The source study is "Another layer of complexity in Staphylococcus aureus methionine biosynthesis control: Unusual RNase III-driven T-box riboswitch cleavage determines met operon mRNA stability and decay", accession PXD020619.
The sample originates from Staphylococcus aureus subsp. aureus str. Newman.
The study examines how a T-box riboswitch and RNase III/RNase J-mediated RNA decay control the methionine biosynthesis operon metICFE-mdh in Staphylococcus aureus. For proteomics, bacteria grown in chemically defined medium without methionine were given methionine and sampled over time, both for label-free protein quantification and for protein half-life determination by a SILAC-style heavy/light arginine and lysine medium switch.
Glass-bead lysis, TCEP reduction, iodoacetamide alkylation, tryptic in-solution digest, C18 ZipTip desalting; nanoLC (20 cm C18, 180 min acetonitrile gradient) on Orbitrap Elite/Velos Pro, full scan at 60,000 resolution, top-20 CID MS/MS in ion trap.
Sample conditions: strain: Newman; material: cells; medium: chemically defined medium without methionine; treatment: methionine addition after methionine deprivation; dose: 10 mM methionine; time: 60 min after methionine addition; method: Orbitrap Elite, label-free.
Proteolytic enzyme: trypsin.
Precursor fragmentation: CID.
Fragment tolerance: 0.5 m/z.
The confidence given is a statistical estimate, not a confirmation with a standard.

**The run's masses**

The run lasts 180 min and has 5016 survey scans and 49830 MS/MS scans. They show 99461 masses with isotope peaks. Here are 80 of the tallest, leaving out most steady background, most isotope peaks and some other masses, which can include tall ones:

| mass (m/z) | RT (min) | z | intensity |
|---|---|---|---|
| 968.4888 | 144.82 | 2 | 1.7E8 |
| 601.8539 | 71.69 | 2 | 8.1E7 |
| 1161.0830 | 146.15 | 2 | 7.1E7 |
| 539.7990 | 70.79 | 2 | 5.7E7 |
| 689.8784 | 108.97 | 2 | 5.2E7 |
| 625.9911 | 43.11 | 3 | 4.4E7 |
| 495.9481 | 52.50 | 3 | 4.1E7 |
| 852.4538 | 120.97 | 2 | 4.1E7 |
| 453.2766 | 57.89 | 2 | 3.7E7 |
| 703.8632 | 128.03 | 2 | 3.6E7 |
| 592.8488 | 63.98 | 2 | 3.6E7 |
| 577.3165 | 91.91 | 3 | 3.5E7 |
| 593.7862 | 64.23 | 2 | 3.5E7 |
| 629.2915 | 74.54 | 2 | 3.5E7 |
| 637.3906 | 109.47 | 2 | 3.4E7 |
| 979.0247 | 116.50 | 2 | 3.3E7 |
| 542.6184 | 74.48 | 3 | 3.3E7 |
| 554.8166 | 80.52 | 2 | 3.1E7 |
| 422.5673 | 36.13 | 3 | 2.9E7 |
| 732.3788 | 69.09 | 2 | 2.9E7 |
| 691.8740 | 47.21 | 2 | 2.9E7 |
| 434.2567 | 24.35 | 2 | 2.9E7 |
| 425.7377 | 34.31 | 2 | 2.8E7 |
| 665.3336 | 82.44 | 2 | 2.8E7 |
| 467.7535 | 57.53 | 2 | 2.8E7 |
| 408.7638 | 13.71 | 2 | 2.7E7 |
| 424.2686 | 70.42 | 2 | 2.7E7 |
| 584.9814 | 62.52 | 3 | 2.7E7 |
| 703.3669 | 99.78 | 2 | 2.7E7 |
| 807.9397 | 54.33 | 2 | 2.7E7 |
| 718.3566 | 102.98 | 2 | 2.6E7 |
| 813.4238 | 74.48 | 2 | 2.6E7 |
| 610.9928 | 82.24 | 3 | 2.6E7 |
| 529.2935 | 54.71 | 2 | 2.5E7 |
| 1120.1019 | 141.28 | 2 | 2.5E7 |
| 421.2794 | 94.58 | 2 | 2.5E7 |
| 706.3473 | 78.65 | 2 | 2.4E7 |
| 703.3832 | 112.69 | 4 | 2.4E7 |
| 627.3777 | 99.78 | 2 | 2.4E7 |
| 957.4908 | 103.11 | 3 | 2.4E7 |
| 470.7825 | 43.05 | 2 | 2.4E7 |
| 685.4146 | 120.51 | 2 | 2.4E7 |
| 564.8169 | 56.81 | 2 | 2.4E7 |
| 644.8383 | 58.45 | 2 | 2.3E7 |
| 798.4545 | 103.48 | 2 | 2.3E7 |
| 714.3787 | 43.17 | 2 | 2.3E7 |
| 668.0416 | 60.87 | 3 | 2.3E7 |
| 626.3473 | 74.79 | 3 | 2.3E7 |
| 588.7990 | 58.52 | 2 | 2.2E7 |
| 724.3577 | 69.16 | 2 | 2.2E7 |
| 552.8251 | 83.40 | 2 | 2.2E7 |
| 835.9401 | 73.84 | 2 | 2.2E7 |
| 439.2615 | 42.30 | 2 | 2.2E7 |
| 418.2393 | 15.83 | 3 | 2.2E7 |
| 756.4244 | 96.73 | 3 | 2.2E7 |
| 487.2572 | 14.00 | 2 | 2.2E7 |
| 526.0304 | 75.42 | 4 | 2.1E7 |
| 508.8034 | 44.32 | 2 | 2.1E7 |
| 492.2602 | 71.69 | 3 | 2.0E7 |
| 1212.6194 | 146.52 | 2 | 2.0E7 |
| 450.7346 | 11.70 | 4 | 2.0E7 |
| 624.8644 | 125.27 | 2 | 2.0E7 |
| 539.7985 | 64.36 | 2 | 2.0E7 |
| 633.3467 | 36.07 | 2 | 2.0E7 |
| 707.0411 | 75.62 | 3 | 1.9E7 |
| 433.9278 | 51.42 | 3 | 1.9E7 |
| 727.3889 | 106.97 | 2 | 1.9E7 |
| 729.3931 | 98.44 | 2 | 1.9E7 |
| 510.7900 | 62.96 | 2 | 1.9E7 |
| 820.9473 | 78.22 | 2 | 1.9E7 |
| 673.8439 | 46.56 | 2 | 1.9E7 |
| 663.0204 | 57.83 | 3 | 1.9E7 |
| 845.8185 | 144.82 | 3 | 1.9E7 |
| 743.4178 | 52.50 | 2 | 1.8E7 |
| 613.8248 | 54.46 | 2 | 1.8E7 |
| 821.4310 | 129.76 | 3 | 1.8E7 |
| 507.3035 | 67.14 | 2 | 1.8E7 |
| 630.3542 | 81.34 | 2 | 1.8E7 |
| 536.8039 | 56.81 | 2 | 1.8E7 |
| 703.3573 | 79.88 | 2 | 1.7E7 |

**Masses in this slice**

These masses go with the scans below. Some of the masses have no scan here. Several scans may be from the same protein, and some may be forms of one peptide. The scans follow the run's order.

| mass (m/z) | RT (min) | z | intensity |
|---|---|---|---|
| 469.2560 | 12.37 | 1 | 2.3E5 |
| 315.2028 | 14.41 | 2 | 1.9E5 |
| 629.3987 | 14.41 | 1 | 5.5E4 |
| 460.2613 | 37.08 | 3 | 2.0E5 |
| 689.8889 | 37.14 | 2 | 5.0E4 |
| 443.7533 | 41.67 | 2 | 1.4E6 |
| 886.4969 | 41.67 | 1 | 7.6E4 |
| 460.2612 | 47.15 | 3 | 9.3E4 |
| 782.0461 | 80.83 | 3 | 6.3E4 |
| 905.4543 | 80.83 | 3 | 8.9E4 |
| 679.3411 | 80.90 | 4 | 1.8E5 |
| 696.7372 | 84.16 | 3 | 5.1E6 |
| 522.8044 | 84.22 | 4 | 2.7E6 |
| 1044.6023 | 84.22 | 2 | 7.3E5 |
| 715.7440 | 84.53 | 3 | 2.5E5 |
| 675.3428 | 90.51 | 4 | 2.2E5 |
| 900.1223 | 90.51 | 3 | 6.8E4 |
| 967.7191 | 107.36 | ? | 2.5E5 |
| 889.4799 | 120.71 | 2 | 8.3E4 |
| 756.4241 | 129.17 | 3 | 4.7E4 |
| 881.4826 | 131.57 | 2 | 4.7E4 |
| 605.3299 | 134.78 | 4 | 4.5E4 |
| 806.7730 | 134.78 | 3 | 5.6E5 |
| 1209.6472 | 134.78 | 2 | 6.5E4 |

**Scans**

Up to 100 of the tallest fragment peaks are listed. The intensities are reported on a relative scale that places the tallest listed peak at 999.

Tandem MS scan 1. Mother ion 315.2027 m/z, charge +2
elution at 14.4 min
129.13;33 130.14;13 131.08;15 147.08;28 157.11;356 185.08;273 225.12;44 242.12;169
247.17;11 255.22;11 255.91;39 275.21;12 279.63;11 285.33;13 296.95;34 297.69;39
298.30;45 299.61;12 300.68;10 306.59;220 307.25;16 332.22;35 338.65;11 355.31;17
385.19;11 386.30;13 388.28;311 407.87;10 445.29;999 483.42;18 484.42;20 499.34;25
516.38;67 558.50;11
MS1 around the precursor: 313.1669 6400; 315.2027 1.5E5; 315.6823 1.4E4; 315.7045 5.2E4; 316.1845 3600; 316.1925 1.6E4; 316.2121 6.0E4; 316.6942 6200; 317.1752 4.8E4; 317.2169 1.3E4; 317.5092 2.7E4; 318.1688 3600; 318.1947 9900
Fragment assignments:
y5	445.29
a2	157.11
b2	185.08
b3	298.30
y4	332.22
y1-18	129.13
y1	147.08
ID: AILGGAK
Confidence: 0.98
Protein: Phosphoglycerate kinase (pgk, A6QF82)

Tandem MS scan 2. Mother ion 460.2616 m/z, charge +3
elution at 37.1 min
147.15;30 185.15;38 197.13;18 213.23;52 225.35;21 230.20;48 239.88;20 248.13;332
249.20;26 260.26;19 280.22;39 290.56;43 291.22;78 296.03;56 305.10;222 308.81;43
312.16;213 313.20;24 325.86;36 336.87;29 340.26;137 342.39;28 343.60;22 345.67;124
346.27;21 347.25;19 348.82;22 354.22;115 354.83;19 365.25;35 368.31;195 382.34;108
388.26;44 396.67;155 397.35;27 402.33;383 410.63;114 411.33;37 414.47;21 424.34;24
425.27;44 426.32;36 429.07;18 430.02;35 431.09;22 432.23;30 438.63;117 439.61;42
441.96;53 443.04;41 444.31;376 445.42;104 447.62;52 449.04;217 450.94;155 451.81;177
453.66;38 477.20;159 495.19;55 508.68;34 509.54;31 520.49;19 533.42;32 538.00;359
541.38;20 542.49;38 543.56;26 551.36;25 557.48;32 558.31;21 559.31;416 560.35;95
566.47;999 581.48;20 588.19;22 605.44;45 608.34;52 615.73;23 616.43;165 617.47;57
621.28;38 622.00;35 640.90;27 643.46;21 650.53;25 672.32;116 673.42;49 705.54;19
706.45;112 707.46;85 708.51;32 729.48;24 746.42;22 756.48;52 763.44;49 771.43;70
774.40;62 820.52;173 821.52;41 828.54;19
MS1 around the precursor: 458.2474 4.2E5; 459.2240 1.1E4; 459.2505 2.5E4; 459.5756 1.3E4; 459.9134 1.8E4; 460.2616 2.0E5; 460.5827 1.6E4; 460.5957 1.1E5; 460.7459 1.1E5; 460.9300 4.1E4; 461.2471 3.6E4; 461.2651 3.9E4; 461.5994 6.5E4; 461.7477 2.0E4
Fragment assignments:
b10^2	566.47
y5	559.31
y2	248.13
b5^2	305.10
b7	820.52
b4-18	477.20
b6-17^2 or b6-18^2	345.67
y6	672.32
b6^2	354.22
b7^2	410.63
y5 iso1	560.35
y7	771.43
b4	495.19
b5	608.34
y6 iso1	673.42
b7 iso1	821.52
y1	147.15
ID: [+57.0215]-HGDKIVLPVDTK
Confidence: 0.40
Close rivals: HGDK[+57.0215]IVLPVDTK, 0.15; HGD[+57.0215]KIVLPVDTK, 0.10; H[+57.0215]GDKIVLPVDTK, 0.05
Protein: Phosphoglycerate kinase (pgk, A6QF82), if the peptide is right

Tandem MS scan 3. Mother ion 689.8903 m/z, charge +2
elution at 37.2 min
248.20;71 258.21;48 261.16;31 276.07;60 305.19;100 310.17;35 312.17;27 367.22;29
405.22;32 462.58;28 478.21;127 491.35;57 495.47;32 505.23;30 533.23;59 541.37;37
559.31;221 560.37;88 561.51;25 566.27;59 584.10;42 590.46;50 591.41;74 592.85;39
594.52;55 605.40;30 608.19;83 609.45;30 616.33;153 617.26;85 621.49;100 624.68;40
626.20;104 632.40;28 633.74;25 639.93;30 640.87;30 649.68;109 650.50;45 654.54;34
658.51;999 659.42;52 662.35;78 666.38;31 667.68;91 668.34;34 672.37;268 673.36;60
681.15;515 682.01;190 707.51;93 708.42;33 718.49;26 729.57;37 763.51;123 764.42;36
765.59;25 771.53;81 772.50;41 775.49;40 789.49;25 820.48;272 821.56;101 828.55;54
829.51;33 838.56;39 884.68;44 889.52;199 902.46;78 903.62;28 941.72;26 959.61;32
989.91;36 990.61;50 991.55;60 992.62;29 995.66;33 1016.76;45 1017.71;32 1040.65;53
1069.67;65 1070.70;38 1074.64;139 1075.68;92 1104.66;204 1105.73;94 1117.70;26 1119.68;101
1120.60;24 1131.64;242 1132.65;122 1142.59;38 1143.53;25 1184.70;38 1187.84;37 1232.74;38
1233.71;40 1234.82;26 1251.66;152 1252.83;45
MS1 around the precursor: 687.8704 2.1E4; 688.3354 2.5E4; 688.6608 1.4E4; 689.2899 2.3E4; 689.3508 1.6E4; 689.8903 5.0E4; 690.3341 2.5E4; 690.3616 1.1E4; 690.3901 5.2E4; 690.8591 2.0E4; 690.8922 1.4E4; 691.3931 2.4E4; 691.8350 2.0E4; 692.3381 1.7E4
Fragment assignments:
precursor-18^2	681.15
b7	820.48
y6	672.37
b10	1131.64
y5	559.31
a8	889.52
b4-17	478.21
b10 iso1	1132.65
b7 iso1	821.56
y11^2	621.49
b6	707.51
y5 iso1	560.37
b5	608.19
y7	771.53
y2	248.20
y9	1069.67
y6 iso1	673.36
y7 iso1	772.50
b11	1232.74
y9 iso1	1070.70
y10	1184.70
y5-18	541.37
b3	310.17
b6 iso1	708.42
ID: HGDK[+57.0215]IVLPVDTK
Confidence: 0.50
Close rivals: [+57.0215]-HGDKIVLPVDTK, 0.15; HGD[+57.0215]KIVLPVDTK, 0.05
Protein: Phosphoglycerate kinase (pgk, A6QF82), if the peptide is right

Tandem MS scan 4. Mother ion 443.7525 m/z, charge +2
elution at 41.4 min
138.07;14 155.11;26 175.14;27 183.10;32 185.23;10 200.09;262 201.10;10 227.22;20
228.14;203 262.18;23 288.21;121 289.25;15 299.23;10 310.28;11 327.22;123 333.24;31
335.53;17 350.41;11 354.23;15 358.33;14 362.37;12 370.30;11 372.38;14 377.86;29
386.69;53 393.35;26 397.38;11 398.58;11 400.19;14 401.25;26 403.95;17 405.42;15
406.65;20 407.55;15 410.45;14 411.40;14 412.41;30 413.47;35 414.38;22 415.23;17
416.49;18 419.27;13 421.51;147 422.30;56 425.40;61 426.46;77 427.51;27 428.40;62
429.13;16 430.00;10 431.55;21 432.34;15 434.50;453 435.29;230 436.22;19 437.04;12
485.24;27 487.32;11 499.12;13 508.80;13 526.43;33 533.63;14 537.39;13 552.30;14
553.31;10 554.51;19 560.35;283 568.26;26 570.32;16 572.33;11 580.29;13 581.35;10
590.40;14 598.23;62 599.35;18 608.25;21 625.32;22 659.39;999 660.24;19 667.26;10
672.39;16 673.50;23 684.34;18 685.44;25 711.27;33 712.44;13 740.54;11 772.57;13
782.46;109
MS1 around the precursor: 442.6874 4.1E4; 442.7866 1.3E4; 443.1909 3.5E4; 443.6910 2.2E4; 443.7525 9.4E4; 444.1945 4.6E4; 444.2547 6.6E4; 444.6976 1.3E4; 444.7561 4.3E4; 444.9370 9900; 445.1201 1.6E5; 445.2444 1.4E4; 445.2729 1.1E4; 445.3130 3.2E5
Fragment assignments:
y6	659.39
precursor-18^2	434.50
y5	560.35
a2	200.09
b2	228.14
b3	327.22
y3	333.24
y2	262.18
b6	625.32
y6 iso1	660.24
ID: NLVNIADK
Confidence: 0.99
Protein: Phosphoglycerate kinase (pgk, A6QF82)

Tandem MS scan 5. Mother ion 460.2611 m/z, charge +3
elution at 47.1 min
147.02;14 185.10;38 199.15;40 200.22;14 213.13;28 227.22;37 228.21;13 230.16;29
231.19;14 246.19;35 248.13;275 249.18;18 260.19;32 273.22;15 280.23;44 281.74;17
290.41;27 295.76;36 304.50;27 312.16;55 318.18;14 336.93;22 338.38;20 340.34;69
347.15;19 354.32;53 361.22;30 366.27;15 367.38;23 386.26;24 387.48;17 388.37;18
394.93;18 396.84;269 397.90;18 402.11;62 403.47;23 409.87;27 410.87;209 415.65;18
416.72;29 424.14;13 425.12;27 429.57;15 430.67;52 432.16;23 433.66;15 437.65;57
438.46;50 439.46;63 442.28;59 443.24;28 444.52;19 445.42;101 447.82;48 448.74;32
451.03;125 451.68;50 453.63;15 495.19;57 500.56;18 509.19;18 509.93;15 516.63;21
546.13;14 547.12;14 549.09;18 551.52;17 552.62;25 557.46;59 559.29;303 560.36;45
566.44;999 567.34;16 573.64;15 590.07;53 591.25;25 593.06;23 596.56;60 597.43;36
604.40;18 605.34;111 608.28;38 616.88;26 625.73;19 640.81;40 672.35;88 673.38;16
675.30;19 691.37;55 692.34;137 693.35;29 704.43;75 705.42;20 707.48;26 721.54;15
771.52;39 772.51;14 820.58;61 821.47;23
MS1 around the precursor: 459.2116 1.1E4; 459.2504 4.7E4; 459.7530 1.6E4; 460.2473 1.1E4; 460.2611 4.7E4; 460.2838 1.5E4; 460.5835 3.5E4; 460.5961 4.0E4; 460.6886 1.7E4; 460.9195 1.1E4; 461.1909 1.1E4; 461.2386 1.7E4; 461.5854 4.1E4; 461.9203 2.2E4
Fragment assignments:
b10^2	566.44
y5	559.29
y2	248.13
b7^2	410.87
b8-17^2	451.03
y6	672.35
b4	495.19
y5 iso1	560.36
y7	771.52
b5	608.28
y2-18	230.16
y7^2	386.26
y6 iso1	673.38
y7 iso1	772.51
ID: [+57.0215]-HGDKIVLPVDTK
Confidence: 0.55
Close rivals: H[+57.0215]GDKIVLPVDTK, 0.15
Protein: Phosphoglycerate kinase (pgk, A6QF82), if the peptide is right

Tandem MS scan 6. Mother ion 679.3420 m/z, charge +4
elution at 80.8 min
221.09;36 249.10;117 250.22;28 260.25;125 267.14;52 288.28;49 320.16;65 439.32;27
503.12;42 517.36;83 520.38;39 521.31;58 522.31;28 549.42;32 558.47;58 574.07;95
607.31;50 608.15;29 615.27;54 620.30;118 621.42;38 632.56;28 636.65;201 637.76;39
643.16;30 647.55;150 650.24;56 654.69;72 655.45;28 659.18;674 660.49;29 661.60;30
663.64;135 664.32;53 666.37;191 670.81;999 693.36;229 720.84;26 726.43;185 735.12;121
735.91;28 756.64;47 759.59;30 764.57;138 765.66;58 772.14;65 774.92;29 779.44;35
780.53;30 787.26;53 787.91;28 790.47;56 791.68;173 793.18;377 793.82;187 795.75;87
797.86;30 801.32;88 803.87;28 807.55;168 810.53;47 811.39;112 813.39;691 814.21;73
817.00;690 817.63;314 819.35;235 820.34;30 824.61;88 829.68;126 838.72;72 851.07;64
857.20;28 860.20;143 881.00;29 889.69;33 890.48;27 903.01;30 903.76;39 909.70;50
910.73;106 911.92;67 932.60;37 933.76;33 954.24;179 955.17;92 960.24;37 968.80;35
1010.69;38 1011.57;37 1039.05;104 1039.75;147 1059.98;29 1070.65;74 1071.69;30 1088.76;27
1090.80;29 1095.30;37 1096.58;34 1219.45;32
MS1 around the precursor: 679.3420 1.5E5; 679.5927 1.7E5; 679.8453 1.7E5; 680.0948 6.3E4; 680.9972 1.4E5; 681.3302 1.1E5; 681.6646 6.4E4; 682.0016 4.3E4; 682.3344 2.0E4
Fragment assignments:
y12^2	670.81
y23^3	817.00
y22^3	793.18
b23^3	819.35
y19^3	693.36
y17^3	636.65
y17^2	954.24
y14^2	791.68
y15^2	860.20
b17-18^2	829.68
y2	260.25
y13^2	735.12
b6-18 or y11^2	620.30
b2-18	249.10
y16^2	910.73
y19^2	1039.05
y4	517.36
b2	267.14
y18^2	1010.69
y6	779.44
y9	1096.58
y20^2	1088.76
ID: EHASNVGISTHLETAAGFLM[+15.9949]DKEIK
Confidence: 0.99
Protein: Phosphoglycerate kinase (pgk, A6QF82)

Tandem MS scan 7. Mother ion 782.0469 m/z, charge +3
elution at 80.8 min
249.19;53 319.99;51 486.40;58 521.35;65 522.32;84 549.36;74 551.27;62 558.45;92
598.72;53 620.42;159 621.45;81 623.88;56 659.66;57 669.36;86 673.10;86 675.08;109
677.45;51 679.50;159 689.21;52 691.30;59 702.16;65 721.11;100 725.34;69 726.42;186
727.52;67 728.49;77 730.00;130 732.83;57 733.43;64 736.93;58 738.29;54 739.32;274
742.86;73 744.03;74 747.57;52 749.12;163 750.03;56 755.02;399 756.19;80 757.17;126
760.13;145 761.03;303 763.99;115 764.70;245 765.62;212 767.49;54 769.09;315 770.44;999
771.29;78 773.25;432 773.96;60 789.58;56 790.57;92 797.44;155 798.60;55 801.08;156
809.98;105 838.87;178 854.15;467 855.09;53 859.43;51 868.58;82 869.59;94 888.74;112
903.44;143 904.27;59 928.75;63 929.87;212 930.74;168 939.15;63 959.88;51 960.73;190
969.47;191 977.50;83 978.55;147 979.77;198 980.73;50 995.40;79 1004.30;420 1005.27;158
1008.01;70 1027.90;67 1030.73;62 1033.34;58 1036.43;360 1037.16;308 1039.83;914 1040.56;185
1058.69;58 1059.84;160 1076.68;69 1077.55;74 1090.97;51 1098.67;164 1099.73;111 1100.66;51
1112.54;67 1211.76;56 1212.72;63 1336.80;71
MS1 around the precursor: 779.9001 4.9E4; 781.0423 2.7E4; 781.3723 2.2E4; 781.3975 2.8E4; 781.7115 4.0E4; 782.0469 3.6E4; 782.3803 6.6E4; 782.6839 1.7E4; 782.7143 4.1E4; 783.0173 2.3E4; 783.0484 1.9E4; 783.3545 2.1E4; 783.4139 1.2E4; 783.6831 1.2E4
Compared with scan 6, the neutral mass is about 370.22 Da lighter. Shifted by that mass, divided by the ion's charge: that scan's y9 to 726.42 (y6 here), y15^2 to 675.08 (y12^2 here), y16^2 to 725.34 (y13^2 here), y17^2 to 769.09 (y14^2 here), y19^2 to 854.15 (y16^2 here).
Fragment assignments:
y20^2	1039.83
y16^2	854.15
y19^2	1004.30
y14^2	769.09
y21^3 or b14^2	739.32
y9	969.47
y18^2	960.73
y6	726.42
b17^2	838.87
y10	1098.67
b13-18^2	679.50
b6-18	620.42
b16-18^2	801.08
y7	797.44
b10-18	978.55
y14-18^2	760.13
b14-18^2	730.00
y12^2	675.08
b16^2	809.98
b8-18	790.57
b11-18^2	558.45
y5	669.36
y4	522.32
y8	868.58
b6-18 iso1	621.45
y13^2	725.34
y6 iso1	727.52
b5-18	521.35
y11	1211.76
b12^2	623.88
y7 iso1	798.60
b2-18	249.19
b7-18	677.45
ID: EHASNVGISTHLETAAGFLM[+15.9949]DK
Confidence: 0.99
Protein: Phosphoglycerate kinase (pgk, A6QF82)

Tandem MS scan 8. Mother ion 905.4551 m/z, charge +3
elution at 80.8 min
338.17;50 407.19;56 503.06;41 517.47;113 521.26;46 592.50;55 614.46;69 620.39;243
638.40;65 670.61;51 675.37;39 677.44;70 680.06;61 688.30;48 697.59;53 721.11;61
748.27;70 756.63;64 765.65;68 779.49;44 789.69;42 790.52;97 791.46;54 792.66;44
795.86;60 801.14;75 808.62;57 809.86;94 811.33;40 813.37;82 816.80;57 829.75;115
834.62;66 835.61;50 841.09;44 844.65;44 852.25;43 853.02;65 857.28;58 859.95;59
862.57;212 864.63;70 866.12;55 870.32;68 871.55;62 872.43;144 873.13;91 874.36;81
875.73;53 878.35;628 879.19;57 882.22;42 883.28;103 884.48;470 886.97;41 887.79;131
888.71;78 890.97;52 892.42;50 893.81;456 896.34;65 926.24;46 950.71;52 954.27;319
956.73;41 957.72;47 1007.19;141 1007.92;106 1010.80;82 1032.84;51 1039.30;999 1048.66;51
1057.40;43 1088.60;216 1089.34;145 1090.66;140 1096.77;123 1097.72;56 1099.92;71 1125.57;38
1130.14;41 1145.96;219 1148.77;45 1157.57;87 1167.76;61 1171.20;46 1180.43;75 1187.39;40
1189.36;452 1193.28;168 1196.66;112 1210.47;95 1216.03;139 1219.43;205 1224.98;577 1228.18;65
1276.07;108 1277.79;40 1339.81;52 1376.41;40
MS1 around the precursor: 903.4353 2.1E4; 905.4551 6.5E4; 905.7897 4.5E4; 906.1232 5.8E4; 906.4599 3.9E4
The same neutral mass as scan 6, at another charge and at about the same time. Shared peaks include that scan's y4, y6, y9, y12^2, y17^2, y18^2, y19^2 and y20^2.
Fragment assignments:
y19^2	1039.30
y23^2	1224.98
y22^2	1189.36
y17^2	954.27
y21^2	1145.96
y20^2	1088.60
y24^3	862.57
b23-18^2	1219.43
b21-18^2	1090.66
y9	1096.77
b17-18^2	829.75
y4	517.47
b24-18^2 or b24-17^2	1276.07
b8-18	790.52
b16^2	809.86
y18^2	1010.80
b7-18	677.44
y5-18	614.46
b6	638.40
y10	1167.76
b8	808.62
y9 iso1	1097.72
y12	1339.81
y12^2	670.61
b3	338.17
y6	779.49
ID: EHASNVGISTHLETAAGFLM[+15.9949]DKEIK
Confidence: 0.99
Protein: Phosphoglycerate kinase (pgk, A6QF82)

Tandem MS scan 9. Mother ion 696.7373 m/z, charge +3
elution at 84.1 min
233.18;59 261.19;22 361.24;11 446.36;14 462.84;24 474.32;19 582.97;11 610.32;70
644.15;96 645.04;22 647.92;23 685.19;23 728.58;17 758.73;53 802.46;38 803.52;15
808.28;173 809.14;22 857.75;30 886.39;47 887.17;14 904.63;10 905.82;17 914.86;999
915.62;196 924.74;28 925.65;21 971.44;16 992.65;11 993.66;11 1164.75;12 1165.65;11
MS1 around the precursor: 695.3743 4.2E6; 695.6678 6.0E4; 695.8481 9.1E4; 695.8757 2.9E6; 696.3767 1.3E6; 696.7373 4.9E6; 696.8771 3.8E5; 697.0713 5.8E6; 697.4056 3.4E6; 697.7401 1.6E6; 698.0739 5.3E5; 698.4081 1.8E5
Fragment assignments:
y19^2	914.86
y16^2	808.28
y13^2	644.15
y19^3	610.32
a2	233.18
y15^2	758.73
y18^2	886.39
b8	802.46
y17^2	857.75
y10	924.74
y10^2	462.84
b2	261.19
y10 iso1	925.65
b5	474.32
b8 iso1	803.52
b11	1164.75
b11 iso1	1165.65
ID: FIGGVVNDPHKPVVAILGGAK
Confidence: 0.90
Protein: Phosphoglycerate kinase (pgk, A6QF82)

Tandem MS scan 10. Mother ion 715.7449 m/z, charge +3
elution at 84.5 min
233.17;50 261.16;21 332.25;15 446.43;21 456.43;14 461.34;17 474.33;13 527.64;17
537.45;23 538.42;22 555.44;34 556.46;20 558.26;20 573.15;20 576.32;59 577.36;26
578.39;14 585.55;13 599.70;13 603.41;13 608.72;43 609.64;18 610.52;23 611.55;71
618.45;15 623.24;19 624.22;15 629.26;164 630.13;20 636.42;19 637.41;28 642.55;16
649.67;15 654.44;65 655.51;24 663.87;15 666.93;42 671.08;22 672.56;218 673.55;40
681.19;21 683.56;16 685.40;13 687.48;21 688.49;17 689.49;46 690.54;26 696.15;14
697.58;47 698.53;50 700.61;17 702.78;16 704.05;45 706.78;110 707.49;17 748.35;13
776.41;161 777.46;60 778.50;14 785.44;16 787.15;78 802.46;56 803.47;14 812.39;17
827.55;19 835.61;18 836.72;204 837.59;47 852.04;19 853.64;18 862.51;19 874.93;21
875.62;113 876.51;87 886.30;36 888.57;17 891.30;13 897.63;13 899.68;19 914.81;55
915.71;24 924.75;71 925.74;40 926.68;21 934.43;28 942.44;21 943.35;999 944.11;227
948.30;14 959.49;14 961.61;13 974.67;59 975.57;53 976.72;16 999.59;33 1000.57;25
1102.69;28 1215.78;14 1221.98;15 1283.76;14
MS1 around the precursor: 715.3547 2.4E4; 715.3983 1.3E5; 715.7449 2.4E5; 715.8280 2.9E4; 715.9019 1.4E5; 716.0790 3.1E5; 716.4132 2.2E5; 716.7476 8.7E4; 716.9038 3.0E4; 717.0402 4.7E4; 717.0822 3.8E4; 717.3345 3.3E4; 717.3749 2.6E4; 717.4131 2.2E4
Fragment assignments:
y19^2	943.35
y13^2	672.56
y16^2	836.72
y7 or y19^3	629.26
y15^2	787.15
y10	924.75
b8	802.46
y18^2	914.81
a2	233.17
y10 iso1	925.74
y17^2	886.30
b6-18	555.44
y20^2	999.59
b7	687.48
b2	261.16
b8 iso1	803.47
ID: FIGGVVNDPH[+57.0215]KPVVAILGGAK
Confidence: 0.45
Close rivals: FIGGVVNDPHK[+57.0215]PVVAILGGAK, 0.30
Protein: Phosphoglycerate kinase (pgk, A6QF82), if the peptide is right

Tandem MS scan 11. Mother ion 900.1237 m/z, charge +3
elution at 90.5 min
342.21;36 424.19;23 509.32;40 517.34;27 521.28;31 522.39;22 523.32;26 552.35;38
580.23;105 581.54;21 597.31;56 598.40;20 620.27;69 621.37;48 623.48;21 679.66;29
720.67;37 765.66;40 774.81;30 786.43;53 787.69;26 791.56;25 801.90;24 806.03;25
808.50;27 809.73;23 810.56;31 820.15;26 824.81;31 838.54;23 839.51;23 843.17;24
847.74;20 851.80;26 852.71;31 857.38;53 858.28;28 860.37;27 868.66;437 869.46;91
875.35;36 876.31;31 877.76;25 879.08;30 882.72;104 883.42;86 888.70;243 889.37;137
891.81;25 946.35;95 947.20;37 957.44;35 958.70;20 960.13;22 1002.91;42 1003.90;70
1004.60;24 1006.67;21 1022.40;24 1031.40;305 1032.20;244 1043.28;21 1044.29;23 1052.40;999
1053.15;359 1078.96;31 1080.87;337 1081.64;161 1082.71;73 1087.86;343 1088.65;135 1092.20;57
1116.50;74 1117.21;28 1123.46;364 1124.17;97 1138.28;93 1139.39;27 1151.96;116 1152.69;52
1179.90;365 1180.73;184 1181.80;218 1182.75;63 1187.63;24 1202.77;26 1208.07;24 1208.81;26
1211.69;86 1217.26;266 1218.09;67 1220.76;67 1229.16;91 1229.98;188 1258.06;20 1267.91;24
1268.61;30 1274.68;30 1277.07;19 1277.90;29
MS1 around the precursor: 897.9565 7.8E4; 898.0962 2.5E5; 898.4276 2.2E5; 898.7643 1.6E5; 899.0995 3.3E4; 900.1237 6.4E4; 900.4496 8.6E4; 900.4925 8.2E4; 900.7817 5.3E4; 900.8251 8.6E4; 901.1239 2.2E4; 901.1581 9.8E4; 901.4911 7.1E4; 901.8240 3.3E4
Against scan 6, this peptide measures about 15.99 Da lighter. Recurring here: that scan's y4. Moved by the same mass, divided by the ion's charge: that scan's y17^2 to 946.35, y19^2 to 1031.40, y20^2 to 1080.87.
Fragment assignments:
y20^2	1080.87
y19^2	1031.40
y17^2	946.35
b8	808.50
y4	517.34
ID: EHASNVGISTHLETAAGFLMDKEIK
Confidence: 0.99
Protein: Phosphoglycerate kinase (pgk, A6QF82)

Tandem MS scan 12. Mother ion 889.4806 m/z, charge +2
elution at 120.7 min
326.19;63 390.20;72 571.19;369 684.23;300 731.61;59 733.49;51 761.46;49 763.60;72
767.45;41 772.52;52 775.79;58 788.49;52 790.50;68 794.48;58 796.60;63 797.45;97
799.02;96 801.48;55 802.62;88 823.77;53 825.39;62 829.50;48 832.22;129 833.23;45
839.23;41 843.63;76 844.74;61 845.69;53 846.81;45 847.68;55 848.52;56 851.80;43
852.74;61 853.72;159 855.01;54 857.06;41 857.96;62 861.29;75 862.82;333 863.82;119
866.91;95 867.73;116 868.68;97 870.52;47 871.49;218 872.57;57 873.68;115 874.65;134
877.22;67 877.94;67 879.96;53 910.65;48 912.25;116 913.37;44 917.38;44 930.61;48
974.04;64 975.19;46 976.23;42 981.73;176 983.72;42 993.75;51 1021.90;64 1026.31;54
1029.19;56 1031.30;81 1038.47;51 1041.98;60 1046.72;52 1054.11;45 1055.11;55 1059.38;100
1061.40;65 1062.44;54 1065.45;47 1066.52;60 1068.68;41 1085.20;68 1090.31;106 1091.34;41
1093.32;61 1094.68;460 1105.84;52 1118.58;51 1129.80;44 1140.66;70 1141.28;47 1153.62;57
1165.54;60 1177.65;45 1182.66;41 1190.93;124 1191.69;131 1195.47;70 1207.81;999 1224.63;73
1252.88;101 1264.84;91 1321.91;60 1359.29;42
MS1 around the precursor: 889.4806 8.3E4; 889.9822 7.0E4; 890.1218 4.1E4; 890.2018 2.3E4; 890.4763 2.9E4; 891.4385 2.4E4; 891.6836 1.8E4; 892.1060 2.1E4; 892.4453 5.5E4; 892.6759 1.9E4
Fragment assignments:
b11	1207.81
b10	1094.68
y6	571.19
y7	684.23
b9	981.73
b11-17	1190.93
y8	797.45
b16^2	799.02
b12	1264.84
y12	1224.63
b13	1321.91
y11	1153.62
y9	910.65
ID: NLVNIADKIIIGGGM[+15.9949]AY
Confidence: 0.99
Protein: Phosphoglycerate kinase (pgk, A6QF82)

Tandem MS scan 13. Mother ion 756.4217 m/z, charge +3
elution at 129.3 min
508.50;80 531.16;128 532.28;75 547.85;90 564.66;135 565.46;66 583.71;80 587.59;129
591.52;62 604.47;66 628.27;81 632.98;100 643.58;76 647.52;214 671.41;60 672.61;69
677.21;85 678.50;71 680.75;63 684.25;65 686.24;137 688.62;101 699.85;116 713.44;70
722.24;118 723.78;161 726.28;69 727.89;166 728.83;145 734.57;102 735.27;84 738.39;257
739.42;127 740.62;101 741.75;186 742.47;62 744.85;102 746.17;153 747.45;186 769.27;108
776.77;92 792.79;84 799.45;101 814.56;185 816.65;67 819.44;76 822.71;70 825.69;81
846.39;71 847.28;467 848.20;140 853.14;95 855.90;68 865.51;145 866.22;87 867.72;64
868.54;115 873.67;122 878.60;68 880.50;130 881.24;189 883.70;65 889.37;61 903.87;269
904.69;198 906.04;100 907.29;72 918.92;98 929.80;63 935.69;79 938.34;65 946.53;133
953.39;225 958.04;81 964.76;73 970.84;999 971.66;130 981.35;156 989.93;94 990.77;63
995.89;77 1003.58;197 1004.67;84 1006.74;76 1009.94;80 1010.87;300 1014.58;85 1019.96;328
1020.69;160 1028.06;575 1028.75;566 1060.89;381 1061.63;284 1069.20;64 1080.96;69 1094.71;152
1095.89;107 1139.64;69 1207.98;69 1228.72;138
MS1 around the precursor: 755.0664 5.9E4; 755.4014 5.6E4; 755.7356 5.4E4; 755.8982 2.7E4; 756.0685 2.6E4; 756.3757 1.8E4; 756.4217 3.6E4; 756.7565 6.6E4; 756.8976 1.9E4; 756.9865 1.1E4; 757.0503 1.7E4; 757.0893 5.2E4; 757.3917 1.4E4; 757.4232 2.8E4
Fragment assignments:
y18^2	970.84
b20^2 or y10	1060.89
y9	1003.58
y19^2	1020.69
b10	1094.71
y8	946.53
b17^2	880.50
y11^2	587.59
y10^2	531.16
b8	868.54
b10 iso1	1095.89
b12^2	632.98
b10^2	547.85
y4	508.50
b11	1207.98
b11^2	604.47
y6	742.47
y7	889.37
y5	671.41
ID: NLVNIADKIIIGGGM[+15.9949]AYTFLK
Confidence: 0.99
Protein: Phosphoglycerate kinase (pgk, A6QF82)

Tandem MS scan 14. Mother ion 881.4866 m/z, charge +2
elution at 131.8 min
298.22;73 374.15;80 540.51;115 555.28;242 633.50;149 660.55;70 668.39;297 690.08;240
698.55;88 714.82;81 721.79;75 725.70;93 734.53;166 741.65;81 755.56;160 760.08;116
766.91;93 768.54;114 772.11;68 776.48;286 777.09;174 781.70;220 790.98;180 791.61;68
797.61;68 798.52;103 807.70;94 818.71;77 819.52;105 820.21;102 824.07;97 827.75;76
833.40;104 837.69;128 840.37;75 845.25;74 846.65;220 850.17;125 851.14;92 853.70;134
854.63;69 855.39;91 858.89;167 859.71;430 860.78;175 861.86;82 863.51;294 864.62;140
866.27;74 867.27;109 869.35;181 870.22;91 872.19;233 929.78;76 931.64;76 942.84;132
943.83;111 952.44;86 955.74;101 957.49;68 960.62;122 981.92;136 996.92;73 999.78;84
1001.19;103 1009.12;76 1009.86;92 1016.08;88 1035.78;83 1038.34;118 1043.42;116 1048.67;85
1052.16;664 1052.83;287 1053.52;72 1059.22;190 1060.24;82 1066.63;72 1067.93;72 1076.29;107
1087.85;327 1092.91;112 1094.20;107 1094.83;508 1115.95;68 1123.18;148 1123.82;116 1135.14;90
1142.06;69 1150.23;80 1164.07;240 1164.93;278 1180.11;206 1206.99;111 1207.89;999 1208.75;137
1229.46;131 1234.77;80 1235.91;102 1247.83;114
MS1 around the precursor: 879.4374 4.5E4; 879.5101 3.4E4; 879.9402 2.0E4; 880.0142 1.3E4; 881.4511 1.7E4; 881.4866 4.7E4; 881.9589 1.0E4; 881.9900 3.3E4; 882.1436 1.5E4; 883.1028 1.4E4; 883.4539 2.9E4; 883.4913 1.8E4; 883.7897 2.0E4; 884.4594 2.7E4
Against scan 12, this peptide measures about 15.99 Da lighter. The peaks in common include scan 12's b10 and b11. Moved by the same mass: scan 12's y6 to 555.28, y7 to 668.39, y12 to 1208.75.
Fragment assignments:
b11	1207.89
b10	1094.83
y7	668.39
y6	555.28
y12	1208.75
b12-17	1247.83
ID: NLVNIADKIIIGGGMAY
Confidence: 0.95
Protein: Phosphoglycerate kinase (pgk, A6QF82)

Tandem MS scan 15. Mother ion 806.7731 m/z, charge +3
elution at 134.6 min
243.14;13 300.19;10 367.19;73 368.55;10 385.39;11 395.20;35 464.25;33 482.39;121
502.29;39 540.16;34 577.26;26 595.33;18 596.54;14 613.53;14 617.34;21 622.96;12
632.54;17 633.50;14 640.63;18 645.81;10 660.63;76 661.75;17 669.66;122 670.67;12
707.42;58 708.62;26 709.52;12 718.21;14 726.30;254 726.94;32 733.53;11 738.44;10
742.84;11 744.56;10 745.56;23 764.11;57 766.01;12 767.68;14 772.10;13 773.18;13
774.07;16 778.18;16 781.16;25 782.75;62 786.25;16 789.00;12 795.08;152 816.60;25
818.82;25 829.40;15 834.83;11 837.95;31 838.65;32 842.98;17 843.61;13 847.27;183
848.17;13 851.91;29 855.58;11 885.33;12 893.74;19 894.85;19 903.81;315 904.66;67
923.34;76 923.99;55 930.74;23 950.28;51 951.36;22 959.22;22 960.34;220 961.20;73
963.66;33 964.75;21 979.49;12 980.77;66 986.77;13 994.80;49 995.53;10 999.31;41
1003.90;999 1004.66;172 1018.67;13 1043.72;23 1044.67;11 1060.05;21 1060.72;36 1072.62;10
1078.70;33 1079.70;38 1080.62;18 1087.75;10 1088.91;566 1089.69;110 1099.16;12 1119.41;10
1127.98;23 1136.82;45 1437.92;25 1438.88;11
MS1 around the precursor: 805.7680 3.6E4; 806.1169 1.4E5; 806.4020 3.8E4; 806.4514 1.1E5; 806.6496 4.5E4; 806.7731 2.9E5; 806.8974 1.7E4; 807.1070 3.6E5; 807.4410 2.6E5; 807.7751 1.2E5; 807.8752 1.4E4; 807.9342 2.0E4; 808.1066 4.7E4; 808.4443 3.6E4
Fragment assignments:
y17^2	1003.90
y19^2	1088.91
y15^2	903.81
b7 or y19^3	726.30
y16^2	960.34
y14^2	847.27
y17^3	669.66
y8^2 or b5-18	482.39
y11^2	660.63
y13^2	782.75
y4	502.29
b4-18	395.20
y9	1078.70
y8	963.66
y7	816.60
y6	745.56
b17^2	959.22
y8 iso1	964.75
y5	617.34
y18^2	1060.05
ID: EIGISLLEEDKIDFAKDLLEK
Confidence: 0.99
Protein: Phosphoglycerate kinase (pgk, A6QF82)

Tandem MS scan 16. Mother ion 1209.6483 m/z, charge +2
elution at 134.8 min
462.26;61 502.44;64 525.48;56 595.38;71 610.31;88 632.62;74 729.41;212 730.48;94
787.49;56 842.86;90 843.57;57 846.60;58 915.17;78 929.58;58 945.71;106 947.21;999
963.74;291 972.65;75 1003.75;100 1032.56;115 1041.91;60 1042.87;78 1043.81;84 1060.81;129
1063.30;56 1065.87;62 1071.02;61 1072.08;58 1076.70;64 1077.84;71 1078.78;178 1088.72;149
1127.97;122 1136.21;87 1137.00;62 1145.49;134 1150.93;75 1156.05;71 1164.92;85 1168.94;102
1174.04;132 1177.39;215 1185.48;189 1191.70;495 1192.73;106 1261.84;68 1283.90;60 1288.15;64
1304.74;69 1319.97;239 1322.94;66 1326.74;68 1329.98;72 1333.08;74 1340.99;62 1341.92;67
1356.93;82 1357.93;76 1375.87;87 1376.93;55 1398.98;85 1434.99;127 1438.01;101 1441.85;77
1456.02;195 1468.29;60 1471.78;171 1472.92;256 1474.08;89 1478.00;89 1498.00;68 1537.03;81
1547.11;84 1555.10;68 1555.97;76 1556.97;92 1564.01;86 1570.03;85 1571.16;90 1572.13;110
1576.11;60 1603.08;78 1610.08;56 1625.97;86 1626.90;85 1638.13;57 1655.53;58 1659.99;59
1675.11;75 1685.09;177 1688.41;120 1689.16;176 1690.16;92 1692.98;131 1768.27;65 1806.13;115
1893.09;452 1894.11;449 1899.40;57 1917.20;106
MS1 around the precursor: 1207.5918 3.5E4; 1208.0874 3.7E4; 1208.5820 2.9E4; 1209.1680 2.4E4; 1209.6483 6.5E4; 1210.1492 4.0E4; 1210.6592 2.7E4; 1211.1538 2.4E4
The same neutral mass as scan 15, in a different charge state and at about the same time. The peaks in common include that scan's y4, y8, y9, y17^2 and y19^2.
Fragment assignments:
y10	1191.70
y8	963.74
y11	1319.97
b13	1456.02
y9	1078.78
y19^2	1088.72
y20^2	1145.49
y14	1692.98
y12	1434.99
y15	1806.13
y8-18	945.71
b17	1917.20
y10 iso1	1192.73
b13-18	1438.01
y17^2	1003.75
y13	1564.01
b14	1603.08
y14-18	1675.11
b6-18	595.38
b12-18	1322.94
y4	502.44
b12	1340.99
ID: EIGISLLEEDKIDFAKDLLEK
Confidence: 0.90
Protein: Phosphoglycerate kinase (pgk, A6QF82)

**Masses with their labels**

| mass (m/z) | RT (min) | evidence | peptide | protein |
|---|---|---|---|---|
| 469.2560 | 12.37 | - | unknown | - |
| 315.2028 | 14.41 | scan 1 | AILGGAK | pgk |
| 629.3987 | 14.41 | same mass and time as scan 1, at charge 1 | AILGGAK | pgk |
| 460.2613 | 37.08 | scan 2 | [+57.0215]-HGDKIVLPVDTK (only a guess) | pgk, if the peptide is right |
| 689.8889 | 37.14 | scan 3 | HGDK[+57.0215]IVLPVDTK (uncertain) | pgk, if the peptide is right |
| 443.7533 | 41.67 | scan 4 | NLVNIADK | pgk |
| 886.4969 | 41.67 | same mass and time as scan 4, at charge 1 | NLVNIADK | pgk |
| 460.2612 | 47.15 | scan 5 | [+57.0215]-HGDKIVLPVDTK (uncertain) | pgk, if the peptide is right |
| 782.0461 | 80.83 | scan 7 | EHASNVGISTHLETAAGFLM[+15.9949]DK | pgk |
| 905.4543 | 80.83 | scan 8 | EHASNVGISTHLETAAGFLM[+15.9949]DKEIK | pgk |
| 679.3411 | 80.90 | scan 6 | EHASNVGISTHLETAAGFLM[+15.9949]DKEIK | pgk |
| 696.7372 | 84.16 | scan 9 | FIGGVVNDPHKPVVAILGGAK | pgk |
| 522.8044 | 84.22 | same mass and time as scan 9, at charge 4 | FIGGVVNDPHKPVVAILGGAK | pgk |
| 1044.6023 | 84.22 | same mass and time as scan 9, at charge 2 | FIGGVVNDPHKPVVAILGGAK | pgk |
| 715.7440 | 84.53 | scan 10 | FIGGVVNDPH[+57.0215]KPVVAILGGAK (only a guess) | pgk, if the peptide is right |
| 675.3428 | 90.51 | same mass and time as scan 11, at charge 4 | EHASNVGISTHLETAAGFLMDKEIK | pgk |
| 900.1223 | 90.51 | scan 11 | EHASNVGISTHLETAAGFLMDKEIK | pgk |
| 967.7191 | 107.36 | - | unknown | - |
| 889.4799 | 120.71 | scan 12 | NLVNIADKIIIGGGM[+15.9949]AY | pgk |
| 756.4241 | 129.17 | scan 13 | NLVNIADKIIIGGGM[+15.9949]AYTFLK | pgk |
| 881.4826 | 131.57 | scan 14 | NLVNIADKIIIGGGMAY | pgk |
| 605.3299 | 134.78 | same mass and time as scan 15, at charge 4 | EIGISLLEEDKIDFAKDLLEK | pgk |
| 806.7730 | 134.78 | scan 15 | EIGISLLEEDKIDFAKDLLEK | pgk |
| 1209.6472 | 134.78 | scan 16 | EIGISLLEEDKIDFAKDLLEK | pgk |

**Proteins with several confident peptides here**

- Scans 1, 4, 6, 7, 8, 9, 11, 12, 13, 14, 15 and 16: 8 peptides of Phosphoglycerate kinase (pgk, A6QF82). These scans cover residues 157-202, 212-232 and 237-257 of its 396 residues. Scans 2, 3, 5 and 10 may belong here too.